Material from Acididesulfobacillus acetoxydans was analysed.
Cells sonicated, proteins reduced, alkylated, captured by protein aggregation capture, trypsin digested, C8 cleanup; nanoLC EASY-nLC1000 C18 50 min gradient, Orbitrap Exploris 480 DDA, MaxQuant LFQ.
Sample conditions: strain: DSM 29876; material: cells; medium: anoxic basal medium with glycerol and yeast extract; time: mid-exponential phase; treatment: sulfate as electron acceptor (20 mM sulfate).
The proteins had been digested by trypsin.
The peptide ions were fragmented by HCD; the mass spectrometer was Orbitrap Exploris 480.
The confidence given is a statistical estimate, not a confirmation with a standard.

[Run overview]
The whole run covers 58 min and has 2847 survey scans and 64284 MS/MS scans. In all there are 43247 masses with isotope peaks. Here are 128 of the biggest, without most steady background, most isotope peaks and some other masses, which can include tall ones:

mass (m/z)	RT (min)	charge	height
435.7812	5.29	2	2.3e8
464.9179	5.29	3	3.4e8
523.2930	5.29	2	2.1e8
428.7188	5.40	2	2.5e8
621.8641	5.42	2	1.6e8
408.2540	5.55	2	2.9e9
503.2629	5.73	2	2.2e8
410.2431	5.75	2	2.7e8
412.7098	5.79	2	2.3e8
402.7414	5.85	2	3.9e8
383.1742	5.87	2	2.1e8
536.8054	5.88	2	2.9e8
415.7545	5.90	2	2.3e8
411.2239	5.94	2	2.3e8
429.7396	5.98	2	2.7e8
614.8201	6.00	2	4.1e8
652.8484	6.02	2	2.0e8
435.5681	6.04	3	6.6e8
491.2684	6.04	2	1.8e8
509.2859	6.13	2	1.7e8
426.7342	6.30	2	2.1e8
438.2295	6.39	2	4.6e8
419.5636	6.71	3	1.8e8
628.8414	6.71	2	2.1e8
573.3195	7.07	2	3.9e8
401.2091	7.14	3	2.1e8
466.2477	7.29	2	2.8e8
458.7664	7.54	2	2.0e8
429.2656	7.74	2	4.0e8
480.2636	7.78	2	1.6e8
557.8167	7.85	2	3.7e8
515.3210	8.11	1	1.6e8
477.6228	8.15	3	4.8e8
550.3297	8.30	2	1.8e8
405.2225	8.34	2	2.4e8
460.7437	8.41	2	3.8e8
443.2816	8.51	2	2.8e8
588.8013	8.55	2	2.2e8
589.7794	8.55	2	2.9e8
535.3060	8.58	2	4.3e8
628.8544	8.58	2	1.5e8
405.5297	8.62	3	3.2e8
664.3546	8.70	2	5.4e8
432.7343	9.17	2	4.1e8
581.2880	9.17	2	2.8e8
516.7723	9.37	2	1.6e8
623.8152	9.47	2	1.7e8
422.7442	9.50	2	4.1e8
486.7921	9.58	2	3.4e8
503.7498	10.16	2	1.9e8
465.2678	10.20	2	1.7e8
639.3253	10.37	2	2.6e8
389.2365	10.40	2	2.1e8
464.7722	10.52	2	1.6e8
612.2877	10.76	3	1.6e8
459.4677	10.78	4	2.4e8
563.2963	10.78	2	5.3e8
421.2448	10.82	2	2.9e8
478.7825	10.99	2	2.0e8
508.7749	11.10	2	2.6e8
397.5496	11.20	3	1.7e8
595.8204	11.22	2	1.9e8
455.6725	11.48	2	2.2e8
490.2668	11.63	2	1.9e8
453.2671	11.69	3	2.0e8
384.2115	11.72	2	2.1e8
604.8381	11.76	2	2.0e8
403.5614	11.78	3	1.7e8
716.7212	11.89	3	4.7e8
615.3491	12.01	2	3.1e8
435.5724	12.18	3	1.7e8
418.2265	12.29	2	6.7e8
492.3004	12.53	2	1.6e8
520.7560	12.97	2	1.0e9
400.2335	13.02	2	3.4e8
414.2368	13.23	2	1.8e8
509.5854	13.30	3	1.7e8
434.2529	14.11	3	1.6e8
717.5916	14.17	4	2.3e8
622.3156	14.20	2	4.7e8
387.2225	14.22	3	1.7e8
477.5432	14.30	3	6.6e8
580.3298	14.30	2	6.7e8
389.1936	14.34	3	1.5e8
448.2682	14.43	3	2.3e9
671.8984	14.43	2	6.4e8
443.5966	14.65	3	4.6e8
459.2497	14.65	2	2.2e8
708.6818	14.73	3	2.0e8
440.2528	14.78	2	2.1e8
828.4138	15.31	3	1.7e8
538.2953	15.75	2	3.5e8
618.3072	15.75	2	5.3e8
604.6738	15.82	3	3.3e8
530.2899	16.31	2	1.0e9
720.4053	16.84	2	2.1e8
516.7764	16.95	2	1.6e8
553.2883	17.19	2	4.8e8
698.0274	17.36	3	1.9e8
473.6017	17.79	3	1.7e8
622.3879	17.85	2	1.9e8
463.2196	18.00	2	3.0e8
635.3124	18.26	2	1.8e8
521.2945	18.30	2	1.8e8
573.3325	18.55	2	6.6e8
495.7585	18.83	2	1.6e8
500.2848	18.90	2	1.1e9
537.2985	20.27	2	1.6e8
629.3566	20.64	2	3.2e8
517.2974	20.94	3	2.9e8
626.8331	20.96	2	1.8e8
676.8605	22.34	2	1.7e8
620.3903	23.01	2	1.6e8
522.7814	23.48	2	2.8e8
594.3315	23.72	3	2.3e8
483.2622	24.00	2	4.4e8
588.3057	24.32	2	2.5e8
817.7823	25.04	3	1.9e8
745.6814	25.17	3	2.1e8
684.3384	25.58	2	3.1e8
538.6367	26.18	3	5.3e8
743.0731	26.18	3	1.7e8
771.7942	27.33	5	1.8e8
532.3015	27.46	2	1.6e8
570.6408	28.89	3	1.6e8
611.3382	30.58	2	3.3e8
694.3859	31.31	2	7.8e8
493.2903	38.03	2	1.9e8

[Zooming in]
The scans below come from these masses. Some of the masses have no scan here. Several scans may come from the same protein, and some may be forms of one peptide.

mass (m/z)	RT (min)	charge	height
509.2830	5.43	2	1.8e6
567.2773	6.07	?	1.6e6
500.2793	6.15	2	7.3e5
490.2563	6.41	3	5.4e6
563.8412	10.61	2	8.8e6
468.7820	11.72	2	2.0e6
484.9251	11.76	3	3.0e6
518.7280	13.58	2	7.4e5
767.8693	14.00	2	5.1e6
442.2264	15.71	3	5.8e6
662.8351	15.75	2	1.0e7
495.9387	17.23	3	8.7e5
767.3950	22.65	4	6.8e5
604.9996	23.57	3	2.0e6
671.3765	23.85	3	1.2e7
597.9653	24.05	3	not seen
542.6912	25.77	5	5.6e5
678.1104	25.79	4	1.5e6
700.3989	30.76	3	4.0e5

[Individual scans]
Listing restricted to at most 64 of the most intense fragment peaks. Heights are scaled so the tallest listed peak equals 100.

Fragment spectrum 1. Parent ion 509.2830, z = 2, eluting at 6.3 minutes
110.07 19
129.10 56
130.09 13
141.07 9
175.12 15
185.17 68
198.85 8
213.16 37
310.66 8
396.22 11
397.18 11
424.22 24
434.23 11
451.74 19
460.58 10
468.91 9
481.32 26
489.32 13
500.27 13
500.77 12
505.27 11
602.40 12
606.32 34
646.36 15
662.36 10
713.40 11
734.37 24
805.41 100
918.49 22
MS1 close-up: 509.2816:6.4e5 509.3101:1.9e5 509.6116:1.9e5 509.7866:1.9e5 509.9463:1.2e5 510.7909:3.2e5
Proposed peptide: VLAQTASEAK
Assignment confidence: near certain, 99%
Peak annotations: 129.10: y1-H2O, 130.09: y1-NH3, 185.17: a2, 213.16: b2, 434.23: y4, 500.27: parent-H2O^2, 500.77: parent-NH3^2, 505.27: y5, 606.32: y6, 734.37: y7, 805.41: y8, 918.49: y9

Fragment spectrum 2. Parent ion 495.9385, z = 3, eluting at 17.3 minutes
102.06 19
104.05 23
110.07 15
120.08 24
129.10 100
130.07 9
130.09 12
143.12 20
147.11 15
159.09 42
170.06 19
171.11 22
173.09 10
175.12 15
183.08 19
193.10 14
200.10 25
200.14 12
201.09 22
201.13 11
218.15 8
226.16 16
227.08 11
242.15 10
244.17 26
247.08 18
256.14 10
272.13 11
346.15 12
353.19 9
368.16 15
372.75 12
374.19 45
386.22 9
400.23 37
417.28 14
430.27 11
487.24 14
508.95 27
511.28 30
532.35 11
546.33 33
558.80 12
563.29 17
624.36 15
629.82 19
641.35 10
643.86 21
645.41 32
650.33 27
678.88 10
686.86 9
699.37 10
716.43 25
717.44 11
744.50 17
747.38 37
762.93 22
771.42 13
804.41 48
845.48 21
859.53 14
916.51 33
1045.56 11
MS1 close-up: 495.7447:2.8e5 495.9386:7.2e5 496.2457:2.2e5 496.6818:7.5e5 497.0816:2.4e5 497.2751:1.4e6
Proposed peptide: AQGLAEAEAVEAKAK
Assignment confidence: near certain, 99%
Peak annotations: 102.06: Imm-E, 129.10: y1-H2O, 130.09: y1-NH3, 147.11: y1, 183.08: b2-NH3, 200.10: b2, 200.14: y2-H2O, 201.13: y2-NH3, 218.15: y2, 242.15: internal-GLA, 272.13: internal-AEA, 353.19: b4-NH3, 417.28: y4, 546.33: y5, 558.80: y11^2, 643.86: y13^2, 699.37: y14-NH3^2, 716.43: y7, 845.48: y8, 916.51: y9, 1045.56: y10
Likely also present: WGPSYPQR [z=2] - 175.12: y1, 400.23: y3, 563.29: y4, 650.33: y5, 747.38: y6, 804.41: y7

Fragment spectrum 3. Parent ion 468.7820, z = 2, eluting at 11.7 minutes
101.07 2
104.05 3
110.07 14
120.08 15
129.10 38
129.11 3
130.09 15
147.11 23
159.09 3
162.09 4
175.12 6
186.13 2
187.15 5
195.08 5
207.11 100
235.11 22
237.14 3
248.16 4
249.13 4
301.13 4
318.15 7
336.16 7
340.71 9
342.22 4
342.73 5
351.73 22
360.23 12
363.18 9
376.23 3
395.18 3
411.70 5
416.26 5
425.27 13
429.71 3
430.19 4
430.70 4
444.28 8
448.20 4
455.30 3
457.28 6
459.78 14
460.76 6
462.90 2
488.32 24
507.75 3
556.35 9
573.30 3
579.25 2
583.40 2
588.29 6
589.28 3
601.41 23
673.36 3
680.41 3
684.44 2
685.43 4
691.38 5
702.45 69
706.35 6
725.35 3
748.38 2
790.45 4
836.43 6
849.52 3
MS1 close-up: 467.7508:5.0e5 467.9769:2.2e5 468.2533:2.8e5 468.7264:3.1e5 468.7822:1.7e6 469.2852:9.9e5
Proposed peptide: SFTIKNVK
Assignment confidence: near certain, 99%
Peak annotations: 120.08: Imm-F, 129.10: y1-H2O, 130.09: y1-NH3, 147.11: y1, 207.11: a2, 235.11: b2, 249.13: internal-FT, 318.15: b3-H2O, 336.16: b3, 342.22: y3-H2O, 342.73: y6-H2O^2, 351.73: y6^2, 360.23: y3, 416.26: y7-H2O^2, 425.27: y7^2, 455.30: internal-IKNV, 457.28: internal-TIKN, 459.78: parent-H2O^2, 488.32: y4, 601.41: y5, 684.44: y6-H2O, 685.43: y6-NH3, 691.38: b6, 702.45: y6, 790.45: b7, 849.52: y7

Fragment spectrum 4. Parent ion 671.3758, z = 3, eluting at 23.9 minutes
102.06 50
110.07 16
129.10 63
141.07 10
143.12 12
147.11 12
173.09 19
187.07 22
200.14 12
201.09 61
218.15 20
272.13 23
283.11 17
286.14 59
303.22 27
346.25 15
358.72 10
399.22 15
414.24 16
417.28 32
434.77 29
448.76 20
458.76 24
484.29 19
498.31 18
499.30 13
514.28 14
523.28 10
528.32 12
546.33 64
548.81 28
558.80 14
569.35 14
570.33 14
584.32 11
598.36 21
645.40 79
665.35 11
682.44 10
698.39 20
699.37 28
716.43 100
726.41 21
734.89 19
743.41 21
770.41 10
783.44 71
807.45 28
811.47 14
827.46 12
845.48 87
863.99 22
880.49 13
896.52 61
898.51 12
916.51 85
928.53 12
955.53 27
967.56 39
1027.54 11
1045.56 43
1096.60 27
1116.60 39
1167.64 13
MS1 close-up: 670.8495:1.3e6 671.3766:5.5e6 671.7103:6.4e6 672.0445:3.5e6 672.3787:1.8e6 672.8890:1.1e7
Relative to scan 2, the neutral mass is about 526.31 Da heavier. Shared peaks include scan 2's y2, y4, y5, y7, y8, y9, y10 and y11^2. Shifted by that mass: that scan's b2 to 726.41 (b7 here).
Proposed peptide: ADVLKAQGLAEAEAVEAKAK
Assignment confidence: near certain, 99%
Peak annotations: 102.06: Imm-E, 129.10: y1-H2O, 147.11: y1, 173.09: internal-AE-CO, 187.07: b2, 200.14: y2-H2O, 201.09: internal-AE, 218.15: y2, 272.13: internal-AEA, 286.14: b3, 346.25: y3, 358.72: y7^2, 399.22: b4, 414.24: y8-H2O^2, 417.28: y4, 448.76: b9^2, 458.76: y9^2, 484.29: b10^2, 514.28: y10-H2O^2, 523.28: y10^2, 528.32: y5-H2O, 546.33: y5, 548.81: b11^2, 558.80: y11^2, 584.32: b12^2, 598.36: b6, 645.40: y6, 699.37: y14-NH3^2, 716.43: y7, 726.41: b7, 734.89: y15-NH3^2, 743.41: y15^2, 783.44: b8, 807.45: y16^2, 827.46: y8-H2O, 845.48: y8, 863.99: y17^2, 896.52: b9, 898.51: y9-H2O, 916.51: y9, 967.56: b10, 1027.54: y10-H2O, 1045.56: y10, 1096.60: b11, 1116.60: y11, 1167.64: b12

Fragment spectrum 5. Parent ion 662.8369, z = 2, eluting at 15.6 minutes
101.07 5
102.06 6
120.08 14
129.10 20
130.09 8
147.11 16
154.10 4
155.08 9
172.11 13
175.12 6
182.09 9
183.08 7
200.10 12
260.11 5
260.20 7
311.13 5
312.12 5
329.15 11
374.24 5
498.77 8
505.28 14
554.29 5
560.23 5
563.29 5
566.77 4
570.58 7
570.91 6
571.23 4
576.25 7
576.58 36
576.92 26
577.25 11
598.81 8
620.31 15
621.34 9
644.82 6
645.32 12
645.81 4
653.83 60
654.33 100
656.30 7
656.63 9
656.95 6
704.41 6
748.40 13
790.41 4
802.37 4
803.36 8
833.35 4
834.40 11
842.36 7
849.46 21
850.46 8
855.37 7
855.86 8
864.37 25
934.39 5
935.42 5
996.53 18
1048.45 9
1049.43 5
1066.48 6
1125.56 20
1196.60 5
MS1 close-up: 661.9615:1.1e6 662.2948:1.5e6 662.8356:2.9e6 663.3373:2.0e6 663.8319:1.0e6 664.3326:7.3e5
Proposed peptide: QAEFTKDMNLK
Assignment confidence: near certain, 99%
Peak annotations: 101.07: a1, 102.06: Imm-E, 120.08: Imm-F, 129.10: y1-H2O, 130.09: y1-NH3, 147.11: y1, 172.11: a2, 182.09: b2-H2O, 183.08: b2-NH3, 200.10: b2, 260.20: y2, 311.13: b3-H2O, 312.12: b3-NH3, 329.15: b3, 374.24: y3, 498.77: y8^2, 505.28: y4, 554.29: y9-H2O^2, 560.23: b5-NH3, 563.29: y9^2, 598.81: y10^2, 620.31: y5, 653.83: parent-H2O^2, 654.33: parent-NH3^2, 748.40: y6, 802.37: b7-H2O, 803.36: b7-NH3, 849.46: y7, 996.53: y8, 1048.45: b9-NH3, 1125.56: y9, 1196.60: y10

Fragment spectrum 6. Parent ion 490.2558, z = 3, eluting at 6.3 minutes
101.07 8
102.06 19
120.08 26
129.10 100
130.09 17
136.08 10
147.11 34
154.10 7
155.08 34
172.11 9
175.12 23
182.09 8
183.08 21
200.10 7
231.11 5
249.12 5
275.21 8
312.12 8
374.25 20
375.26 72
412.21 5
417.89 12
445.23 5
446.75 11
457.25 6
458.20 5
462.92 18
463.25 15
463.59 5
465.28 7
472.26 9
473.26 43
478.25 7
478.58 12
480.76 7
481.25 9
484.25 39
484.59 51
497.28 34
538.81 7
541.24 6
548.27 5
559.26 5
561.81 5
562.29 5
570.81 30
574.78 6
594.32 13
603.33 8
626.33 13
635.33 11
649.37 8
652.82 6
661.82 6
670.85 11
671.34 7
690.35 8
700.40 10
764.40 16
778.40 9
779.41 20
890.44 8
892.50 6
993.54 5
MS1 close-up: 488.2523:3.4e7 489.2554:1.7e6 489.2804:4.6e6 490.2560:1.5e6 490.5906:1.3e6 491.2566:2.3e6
Compared with scan 5, the neutral mass is about 144.09 Da heavier. Shared peaks include scan 5's b2 and y1. Shifted by that mass, divided by the ion's charge: that scan's y4 to 649.37 (y5 here), y5 to 764.40 (y6 here), y6 to 892.50 (y7 here), y7 to 993.54 (y8 here), y8^2 to 570.81 (y9^2 here).
Proposed peptide: QAEFTKDM(+15.99)NLKK
Assignment confidence: near certain, 99%
Peak annotations: 101.07: a1, 102.06: Imm-E, 120.08: Imm-F, 129.10: y1-H2O, 130.09: y1-NH3, 147.11: y1, 172.11: a2, 182.09: b2-H2O, 183.08: b2-NH3, 200.10: b2, 231.11: internal-FT-H2O, 249.12: internal-FT, 275.21: y2, 312.12: b3-NH3, 446.75: y7^2, 458.20: b4-H2O, 465.28: y8-CH4SO^2, 484.25: parent-H2O^3, 484.59: parent-NH3^3, 497.28: y8^2, 538.81: y9-CH4SO^2, 541.24: b9^2, 559.26: b5-H2O, 561.81: y9-H2O^2, 562.29: y9-NH3^2, 570.81: y9^2, 626.33: y10-H2O^2, 635.33: y10^2, 649.37: y5, 652.82: b11-H2O^2, 661.82: b11^2, 670.85: y11^2, 700.40: y6-CH4SO, 764.40: y6, 892.50: y7, 993.54: y8

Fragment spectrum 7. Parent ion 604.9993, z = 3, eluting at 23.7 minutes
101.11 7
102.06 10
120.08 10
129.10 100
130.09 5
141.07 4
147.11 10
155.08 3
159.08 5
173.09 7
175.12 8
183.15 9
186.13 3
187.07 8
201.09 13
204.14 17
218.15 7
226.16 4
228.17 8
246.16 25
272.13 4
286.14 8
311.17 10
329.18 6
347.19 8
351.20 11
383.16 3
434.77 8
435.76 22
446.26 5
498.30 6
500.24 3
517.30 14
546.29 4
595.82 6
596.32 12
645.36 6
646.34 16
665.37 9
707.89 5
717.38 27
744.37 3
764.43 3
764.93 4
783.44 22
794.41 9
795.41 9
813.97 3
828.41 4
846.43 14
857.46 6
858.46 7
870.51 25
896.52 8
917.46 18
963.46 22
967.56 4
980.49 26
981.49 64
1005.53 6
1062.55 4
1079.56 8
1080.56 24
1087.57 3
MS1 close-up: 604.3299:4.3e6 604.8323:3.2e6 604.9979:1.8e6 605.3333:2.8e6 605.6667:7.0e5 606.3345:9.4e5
Relative to scan 4, the neutral mass is about 199.13 Da lighter. Recurring here: that scan's b2, b3, b8, b9, b10, y1 and y2. Moved by the same mass: scan 4's y5 to 347.19 (y3 here), y6 to 446.26 (y4 here), y7 to 517.30 (y5 here), y8 to 646.34 (y6 here), y9 to 717.38 (y7 here).
Proposed peptide: ADVLKAQGLAEAEAVEAK
Assignment confidence: near certain, 99%
Peak annotations: 101.11: Imm-K, 102.06: Imm-E, 129.10: y1-H2O, 130.09: y1-NH3, 147.11: y1, 159.08: a2, 187.07: b2, 218.15: y2, 272.13: internal-AEA, 286.14: b3, 329.18: y3-H2O, 347.19: y3, 446.26: y4, 517.30: y5, 646.34: y6, 707.89: y14^2, 717.38: y7, 764.43: y15^2, 764.93: y15^2 13C, 783.44: b8, 813.97: y16^2, 828.41: y8-H2O, 846.43: y8, 896.52: b9, 917.46: y9, 967.56: b10, 1079.56: b11-NH3, 1087.57: y11
Likely also present: KVWESNIFGK [z=2] - 204.14: y2, 228.17: b2, 351.20: y3, 665.37: y6, 744.37: b6, 794.41: y7, 857.46: b7, 980.49: y8

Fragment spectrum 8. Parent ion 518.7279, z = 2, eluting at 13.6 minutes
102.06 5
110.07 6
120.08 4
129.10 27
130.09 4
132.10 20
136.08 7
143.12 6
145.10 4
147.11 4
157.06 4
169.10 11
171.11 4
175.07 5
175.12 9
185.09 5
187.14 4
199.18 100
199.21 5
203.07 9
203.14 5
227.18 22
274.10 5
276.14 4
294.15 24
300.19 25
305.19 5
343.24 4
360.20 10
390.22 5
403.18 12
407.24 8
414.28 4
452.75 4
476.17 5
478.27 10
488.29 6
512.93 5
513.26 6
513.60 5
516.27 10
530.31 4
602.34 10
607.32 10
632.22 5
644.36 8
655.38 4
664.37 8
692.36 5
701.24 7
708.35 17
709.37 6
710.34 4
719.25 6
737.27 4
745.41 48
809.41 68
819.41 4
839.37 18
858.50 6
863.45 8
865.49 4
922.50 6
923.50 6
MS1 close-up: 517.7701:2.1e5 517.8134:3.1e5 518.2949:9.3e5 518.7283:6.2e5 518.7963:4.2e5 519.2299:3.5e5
Proposed peptide: SDSGESSSPAL
Assignment confidence: very likely, 90%
Peak annotations: 102.06: Imm-E, 132.10: y1, 175.07: a2, 203.07: b2, 203.14: y2, 300.19: y3, 476.17: b5, 632.22: b7-H2O, 719.25: b8-H2O, 737.27: b8
Likely also present: IITTEAIM(+15.99)K [z=2] - 147.11: y1, 227.18: b2, 294.15: y2, 407.24: y3, 478.27: y4, 607.32: y5, 809.41: y7, 922.50: y8

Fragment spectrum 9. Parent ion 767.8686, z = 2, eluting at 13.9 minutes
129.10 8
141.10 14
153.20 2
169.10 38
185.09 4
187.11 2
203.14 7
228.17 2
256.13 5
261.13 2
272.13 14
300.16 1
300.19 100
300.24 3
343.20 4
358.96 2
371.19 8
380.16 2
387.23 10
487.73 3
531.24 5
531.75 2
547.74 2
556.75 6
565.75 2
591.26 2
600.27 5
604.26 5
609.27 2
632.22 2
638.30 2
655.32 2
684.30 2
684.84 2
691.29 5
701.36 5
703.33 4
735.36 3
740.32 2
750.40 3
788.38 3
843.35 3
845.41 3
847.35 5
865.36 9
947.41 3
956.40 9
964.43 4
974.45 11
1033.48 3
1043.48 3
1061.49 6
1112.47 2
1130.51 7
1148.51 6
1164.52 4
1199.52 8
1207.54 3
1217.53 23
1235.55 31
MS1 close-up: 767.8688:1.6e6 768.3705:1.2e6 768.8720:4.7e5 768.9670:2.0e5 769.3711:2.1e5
Relative to scan 8, this peptide measures about 498.28 Da heavier. The peaks in common include that scan's y2 and y3. Shifted by that mass: scan 8's b2 to 701.36 (b7 here), b5 to 974.45 (b10 here), b8 to 1235.55 (b13 here).
Proposed peptide: GDVVKSDSGESSSPAL
Assignment confidence: near certain, 99%
Peak annotations: 141.10: internal-PA-CO, 169.10: internal-PA, 185.09: internal-SP, 203.14: y2, 228.17: internal-VK, 256.13: internal-SPA, 272.13: b3, 300.19: y3, 343.20: a4, 371.19: b4, 387.23: y4, 487.73: b10^2, 531.24: b11^2, 565.75: b12-H2O^2, 609.27: b13-H2O^2, 701.36: b7, 788.38: b8, 845.41: b9, 974.45: b10, 1043.48: b11-H2O, 1061.49: b11, 1130.51: b12-H2O, 1148.51: b12, 1217.53: b13-H2O, 1235.55: b13

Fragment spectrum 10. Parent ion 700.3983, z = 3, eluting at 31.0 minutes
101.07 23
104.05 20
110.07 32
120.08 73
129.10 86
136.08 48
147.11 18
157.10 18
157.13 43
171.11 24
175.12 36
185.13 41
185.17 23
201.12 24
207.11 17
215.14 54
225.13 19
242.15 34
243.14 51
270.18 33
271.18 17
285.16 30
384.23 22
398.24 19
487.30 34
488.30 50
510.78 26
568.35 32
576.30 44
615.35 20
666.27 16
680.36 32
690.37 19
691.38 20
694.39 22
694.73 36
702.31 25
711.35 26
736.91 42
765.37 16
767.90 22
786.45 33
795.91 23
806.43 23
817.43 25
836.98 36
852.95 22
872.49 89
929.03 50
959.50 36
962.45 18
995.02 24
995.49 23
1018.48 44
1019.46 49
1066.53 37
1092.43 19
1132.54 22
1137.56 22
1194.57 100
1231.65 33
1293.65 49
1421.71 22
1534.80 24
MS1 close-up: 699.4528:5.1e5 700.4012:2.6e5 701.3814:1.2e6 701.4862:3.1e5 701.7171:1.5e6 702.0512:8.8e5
Proposed peptide: ELIATVLKETEAEQQKIR
Assignment confidence: very likely, 90%
Peak annotations: 101.07: Imm-Q, 175.12: y1, 215.14: a2, 225.13: b2-H2O, 243.14: b2, 271.18: y2-NH3, 680.36: y11^2, 694.39: parent-H2O^3, 694.73: parent-NH3^3, 736.91: y12^2, 786.45: y13^2, 836.98: y14^2, 872.49: y7, 929.03: y16^2, 1231.65: y10
Likely also present: LAGGVAVIQVGAATETEMKEK [z=3] - 147.11: y1, 185.13: b2, 242.15: b3, 398.24: b5, 568.35: b7, 995.49: y8, 1137.56: y10, 1194.57: y11, 1293.65: y12, 1421.71: y13, 1534.80: y14

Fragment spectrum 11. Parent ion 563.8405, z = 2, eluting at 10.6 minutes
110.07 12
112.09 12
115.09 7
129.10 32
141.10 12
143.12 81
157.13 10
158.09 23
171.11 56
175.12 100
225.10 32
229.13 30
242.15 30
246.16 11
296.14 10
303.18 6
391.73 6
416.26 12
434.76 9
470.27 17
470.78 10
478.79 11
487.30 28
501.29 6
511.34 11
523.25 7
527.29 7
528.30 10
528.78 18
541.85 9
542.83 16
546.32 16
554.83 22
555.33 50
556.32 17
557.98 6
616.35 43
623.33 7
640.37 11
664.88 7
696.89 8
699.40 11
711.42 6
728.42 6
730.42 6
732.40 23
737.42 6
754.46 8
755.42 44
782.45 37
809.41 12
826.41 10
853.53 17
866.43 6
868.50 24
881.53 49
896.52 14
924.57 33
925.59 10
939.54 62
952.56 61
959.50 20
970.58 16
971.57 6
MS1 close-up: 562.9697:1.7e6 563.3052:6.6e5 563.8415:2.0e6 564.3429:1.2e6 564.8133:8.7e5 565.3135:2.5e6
Proposed peptide: AVALREAAVAR
Assignment confidence: near certain, 99%
Peak annotations: 112.09: Imm-R-NH3, 143.12: a2, 158.09: y1-NH3, 171.11: b2, 175.12: y1, 229.13: y2-NH3, 242.15: b3, 246.16: y2, 391.73: b8^2, 416.26: y4, 434.76: y8-NH3^2, 470.27: y5-NH3, 478.79: y9^2, 487.30: y5, 511.34: b5, 554.83: parent-H2O^2, 555.33: parent-NH3^2, 616.35: y6, 640.37: b6, 711.42: b7, 754.46: a8, 755.42: y7-NH3, 782.45: b8, 853.53: a9, 868.50: y8-NH3, 881.53: b9, 924.57: a10, 939.54: y9-NH3, 952.56: b10

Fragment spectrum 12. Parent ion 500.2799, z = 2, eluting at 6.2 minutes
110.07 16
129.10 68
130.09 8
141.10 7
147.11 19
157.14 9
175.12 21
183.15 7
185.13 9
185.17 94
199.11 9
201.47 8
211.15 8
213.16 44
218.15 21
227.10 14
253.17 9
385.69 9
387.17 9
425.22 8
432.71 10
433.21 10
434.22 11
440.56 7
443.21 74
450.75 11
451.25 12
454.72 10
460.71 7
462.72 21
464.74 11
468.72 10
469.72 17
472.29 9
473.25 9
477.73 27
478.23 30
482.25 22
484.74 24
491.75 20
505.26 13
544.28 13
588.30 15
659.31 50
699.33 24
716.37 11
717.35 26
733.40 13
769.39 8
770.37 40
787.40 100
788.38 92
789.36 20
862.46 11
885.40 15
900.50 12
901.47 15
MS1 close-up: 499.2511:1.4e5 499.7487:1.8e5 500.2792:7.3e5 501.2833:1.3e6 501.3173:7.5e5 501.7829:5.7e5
Relative to scan 1, the neutral mass is about 18.01 Da lighter. Recurring here: that scan's b2 and y5. Shifted by that mass: scan 1's y6 to 588.30, y7 to 716.37, y8 to 787.40.
Proposed peptide: VLAQT(-18.01)ASEAK
Assignment confidence: very likely, 85%
Peak annotations: 129.10: y1-H2O, 130.09: y1-NH3, 147.11: y1, 185.17: a2, 213.16: b2, 218.15: y2, 385.69: y8-NH3^2, 450.75: y9^2, 451.25: y9^2 13C, 505.26: y5, 588.30: y6, 699.33: y7-NH3, 716.37: y7, 769.39: y8-H2O, 770.37: y8-NH3, 787.40: y8

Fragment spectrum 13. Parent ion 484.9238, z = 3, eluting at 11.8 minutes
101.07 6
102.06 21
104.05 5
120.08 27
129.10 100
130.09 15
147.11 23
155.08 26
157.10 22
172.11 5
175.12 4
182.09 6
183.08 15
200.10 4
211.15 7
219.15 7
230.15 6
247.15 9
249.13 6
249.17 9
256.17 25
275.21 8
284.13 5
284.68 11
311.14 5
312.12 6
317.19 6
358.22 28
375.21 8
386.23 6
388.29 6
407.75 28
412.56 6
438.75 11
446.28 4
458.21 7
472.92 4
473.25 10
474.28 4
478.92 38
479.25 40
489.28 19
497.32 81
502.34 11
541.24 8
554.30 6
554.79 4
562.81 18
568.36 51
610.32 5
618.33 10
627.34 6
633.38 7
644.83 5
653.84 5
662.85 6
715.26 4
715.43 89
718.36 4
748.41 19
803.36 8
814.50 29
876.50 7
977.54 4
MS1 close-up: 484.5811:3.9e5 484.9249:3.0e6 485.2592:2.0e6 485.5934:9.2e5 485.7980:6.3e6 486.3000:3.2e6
Against scan 6, this peptide measures about 16.00 Da lighter. Shared peaks include scan 6's b2, y1 and y2. Moved by the same mass, divided by the ion's charge: scan 6's b11^2 to 653.84, y5 to 633.38, y6 to 748.41, y7 to 876.50, y7^2 to 438.75.
Proposed peptide: QAEFTKDMNLKK
Assignment confidence: near certain, 99%
Peak annotations: 101.07: a1, 102.06: Imm-E, 104.05: Imm-M, 120.08: Imm-F, 129.10: y1-H2O, 130.09: y1-NH3, 147.11: y1, 172.11: a2, 182.09: b2-H2O, 183.08: b2-NH3, 200.10: b2, 275.21: y2, 311.14: b3-H2O, 312.12: b3-NH3, 317.19: y5^2, 388.29: y3, 438.75: y7^2, 458.21: b4-H2O, 478.92: parent-H2O^3, 479.25: parent-NH3^3, 489.28: y8^2, 502.34: y4, 554.30: y9-NH3^2, 562.81: y9^2, 618.33: y10-H2O^2, 627.34: y10^2, 633.38: y5, 644.83: b11-H2O^2, 653.84: b11^2, 662.85: y11^2, 748.41: y6, 803.36: b7-NH3, 876.50: y7

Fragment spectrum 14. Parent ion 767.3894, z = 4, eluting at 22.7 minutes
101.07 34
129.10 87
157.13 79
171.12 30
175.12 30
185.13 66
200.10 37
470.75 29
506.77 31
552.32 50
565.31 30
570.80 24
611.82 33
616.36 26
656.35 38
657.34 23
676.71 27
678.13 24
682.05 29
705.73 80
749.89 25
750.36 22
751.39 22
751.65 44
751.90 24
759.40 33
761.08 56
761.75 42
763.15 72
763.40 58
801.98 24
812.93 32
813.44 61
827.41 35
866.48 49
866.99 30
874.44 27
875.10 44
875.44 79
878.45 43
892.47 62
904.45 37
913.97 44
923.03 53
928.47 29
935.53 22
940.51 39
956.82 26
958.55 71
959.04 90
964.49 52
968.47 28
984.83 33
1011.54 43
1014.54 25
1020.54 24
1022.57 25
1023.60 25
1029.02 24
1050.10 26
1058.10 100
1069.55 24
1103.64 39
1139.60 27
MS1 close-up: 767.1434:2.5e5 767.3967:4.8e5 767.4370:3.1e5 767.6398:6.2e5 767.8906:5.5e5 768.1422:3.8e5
Proposed peptide: AGADQERVLAQTASEAKQAEFTKDM(+15.99)NLK
Assignment confidence: very likely, 90%
Peak annotations: 101.07: a2, 129.10: y1-H2O, 200.10: b3, 470.75: b9^2, 506.77: y8^2, 611.82: b12-H2O^2, 656.35: b13^2, 763.15: parent-NH3^4, 763.40: parent-NH3^4 13C, 827.41: b8, 878.45: y15^2, 913.97: y16^2, 940.51: b9, 964.49: y17^2, 1011.54: b10, 1139.60: b11

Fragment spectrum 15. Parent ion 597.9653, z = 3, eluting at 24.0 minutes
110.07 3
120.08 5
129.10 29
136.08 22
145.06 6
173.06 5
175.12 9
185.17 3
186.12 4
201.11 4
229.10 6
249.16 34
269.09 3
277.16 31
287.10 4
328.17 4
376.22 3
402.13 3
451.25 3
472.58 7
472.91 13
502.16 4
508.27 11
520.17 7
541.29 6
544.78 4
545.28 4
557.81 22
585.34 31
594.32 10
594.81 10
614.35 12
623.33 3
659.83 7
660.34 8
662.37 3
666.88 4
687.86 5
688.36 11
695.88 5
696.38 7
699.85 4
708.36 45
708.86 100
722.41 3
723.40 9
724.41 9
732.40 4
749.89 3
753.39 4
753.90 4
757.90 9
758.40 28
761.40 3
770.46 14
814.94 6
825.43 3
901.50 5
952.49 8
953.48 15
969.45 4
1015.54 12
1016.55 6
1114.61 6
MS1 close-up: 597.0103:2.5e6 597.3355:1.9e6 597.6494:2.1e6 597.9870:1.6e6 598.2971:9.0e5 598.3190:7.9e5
Proposed peptide: DGNDYIVNMGKPEIAR
Assignment confidence: near certain, 99%
Peak annotations: 136.08: Imm-Y, 145.06: a2, 173.06: b2, 175.12: y1, 269.09: b3-H2O, 287.10: b3, 376.22: internal-YIV, 402.13: b4, 451.25: y8^2, 508.27: y9^2, 557.81: y10^2, 585.34: y5, 614.35: y11^2, 695.88: y12^2, 696.38: y12^2 13C, 753.39: y13^2, 770.46: y7, 901.50: y8, 1015.54: y9, 1114.61: y10

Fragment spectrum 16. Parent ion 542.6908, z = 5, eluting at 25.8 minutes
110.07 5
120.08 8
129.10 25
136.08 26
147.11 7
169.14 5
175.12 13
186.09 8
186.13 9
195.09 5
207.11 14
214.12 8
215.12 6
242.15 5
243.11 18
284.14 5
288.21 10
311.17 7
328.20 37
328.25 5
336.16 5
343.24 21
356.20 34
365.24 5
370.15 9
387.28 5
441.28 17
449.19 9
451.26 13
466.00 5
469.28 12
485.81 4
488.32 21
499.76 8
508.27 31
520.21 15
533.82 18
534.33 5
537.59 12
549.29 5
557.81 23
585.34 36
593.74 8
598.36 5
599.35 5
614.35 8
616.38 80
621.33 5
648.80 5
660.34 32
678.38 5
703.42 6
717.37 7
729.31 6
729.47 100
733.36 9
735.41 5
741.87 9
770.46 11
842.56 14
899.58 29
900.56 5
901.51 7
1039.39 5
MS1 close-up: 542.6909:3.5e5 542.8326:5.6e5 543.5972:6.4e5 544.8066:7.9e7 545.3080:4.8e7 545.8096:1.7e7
Relative to scan 15, the neutral mass is about 917.54 Da heavier. Recurring here: scan 15's y1, y5, y7, y9^2, y10^2 and y11^2.
Proposed peptide: SFTIKNVKDGNDYIVNMGKPEIAR
Assignment confidence: very likely, 90%
Peak annotations: 120.08: Imm-F, 136.08: Imm-Y, 175.12: y1, 207.11: a2, 336.16: b3, 343.24: internal-TIK, 451.26: b8-NH3^2, 499.76: y9-NH3^2, 508.27: y9^2, 549.29: y10-NH3^2, 557.81: y10^2, 585.34: y5, 614.35: y11^2, 660.34: b12^2, 733.36: b13-NH3^2, 741.87: b13^2, 770.46: y7, 901.51: b8-NH3
Likely also present: GGAGLIQTVIR [z=2] - 186.09: b3, 243.11: b4, 288.21: y2, 356.20: b5, 387.28: y3, 469.28: b6, 488.32: y4, 616.38: y5, 729.47: y6, 842.56: y7, 899.58: y8

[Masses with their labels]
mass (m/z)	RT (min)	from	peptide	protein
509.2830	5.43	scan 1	VLAQTASEAK	Flotillin, C-terminal domain protein (A0A8S0WWC2)
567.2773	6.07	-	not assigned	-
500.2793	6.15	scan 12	VLAQT(-18.01)ASEAK	Flotillin, C-terminal domain protein (A0A8S0WWC2)
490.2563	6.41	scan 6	QAEFTKDM(+15.99)NLKK	Flotillin, C-terminal domain protein (A0A8S0WWC2)
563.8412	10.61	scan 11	AVALREAAVAR	Flotillin, C-terminal domain protein (A0A8S0WWC2)
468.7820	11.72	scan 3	SFTIKNVK	Flotillin, C-terminal domain protein (A0A8S0WWC2)
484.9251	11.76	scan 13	QAEFTKDMNLKK	Flotillin, C-terminal domain protein (A0A8S0WWC2)
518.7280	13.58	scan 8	SDSGESSSPAL	Flotillin, C-terminal domain protein (A0A8S0WWC2)
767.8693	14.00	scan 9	GDVVKSDSGESSSPAL	Flotillin, C-terminal domain protein (A0A8S0WWC2)
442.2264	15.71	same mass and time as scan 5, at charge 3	QAEFTKDMNLK	Flotillin, C-terminal domain protein (A0A8S0WWC2)
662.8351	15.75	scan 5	QAEFTKDMNLK	Flotillin, C-terminal domain protein (A0A8S0WWC2)
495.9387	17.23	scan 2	AQGLAEAEAVEAKAK	Flotillin, C-terminal domain protein (A0A8S0WWC2)
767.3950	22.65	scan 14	AGADQERVLAQTASEAKQAEFTKDM(+15.99)NLK	Flotillin, C-terminal domain protein (A0A8S0WWC2)
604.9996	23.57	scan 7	ADVLKAQGLAEAEAVEAK	Flotillin, C-terminal domain protein (A0A8S0WWC2)
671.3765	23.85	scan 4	ADVLKAQGLAEAEAVEAKAK	Flotillin, C-terminal domain protein (A0A8S0WWC2)
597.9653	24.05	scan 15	DGNDYIVNMGKPEIAR	Flotillin, C-terminal domain protein (A0A8S0WWC2)
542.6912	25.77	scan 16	SFTIKNVKDGNDYIVNMGKPEIAR	Flotillin, C-terminal domain protein (A0A8S0WWC2)
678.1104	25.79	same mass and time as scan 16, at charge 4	SFTIKNVKDGNDYIVNMGKPEIAR	Flotillin, C-terminal domain protein (A0A8S0WWC2)
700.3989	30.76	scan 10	ELIATVLKETEAEQQKIR	Flotillin, C-terminal domain protein (A0A8S0WWC2)

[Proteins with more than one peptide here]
- Scans 1, 2, 3, 4, 5, 6, 7, 8, 9, 10, 11, 12, 13, 14, 15 and 16: 14 peptides of Flotillin, C-terminal domain protein (DEACI_0823, A0A8S0WWC2). These scans cover residues 172-195, 216-255, 313-330, 381-400 and 489-504 of its 504 residues.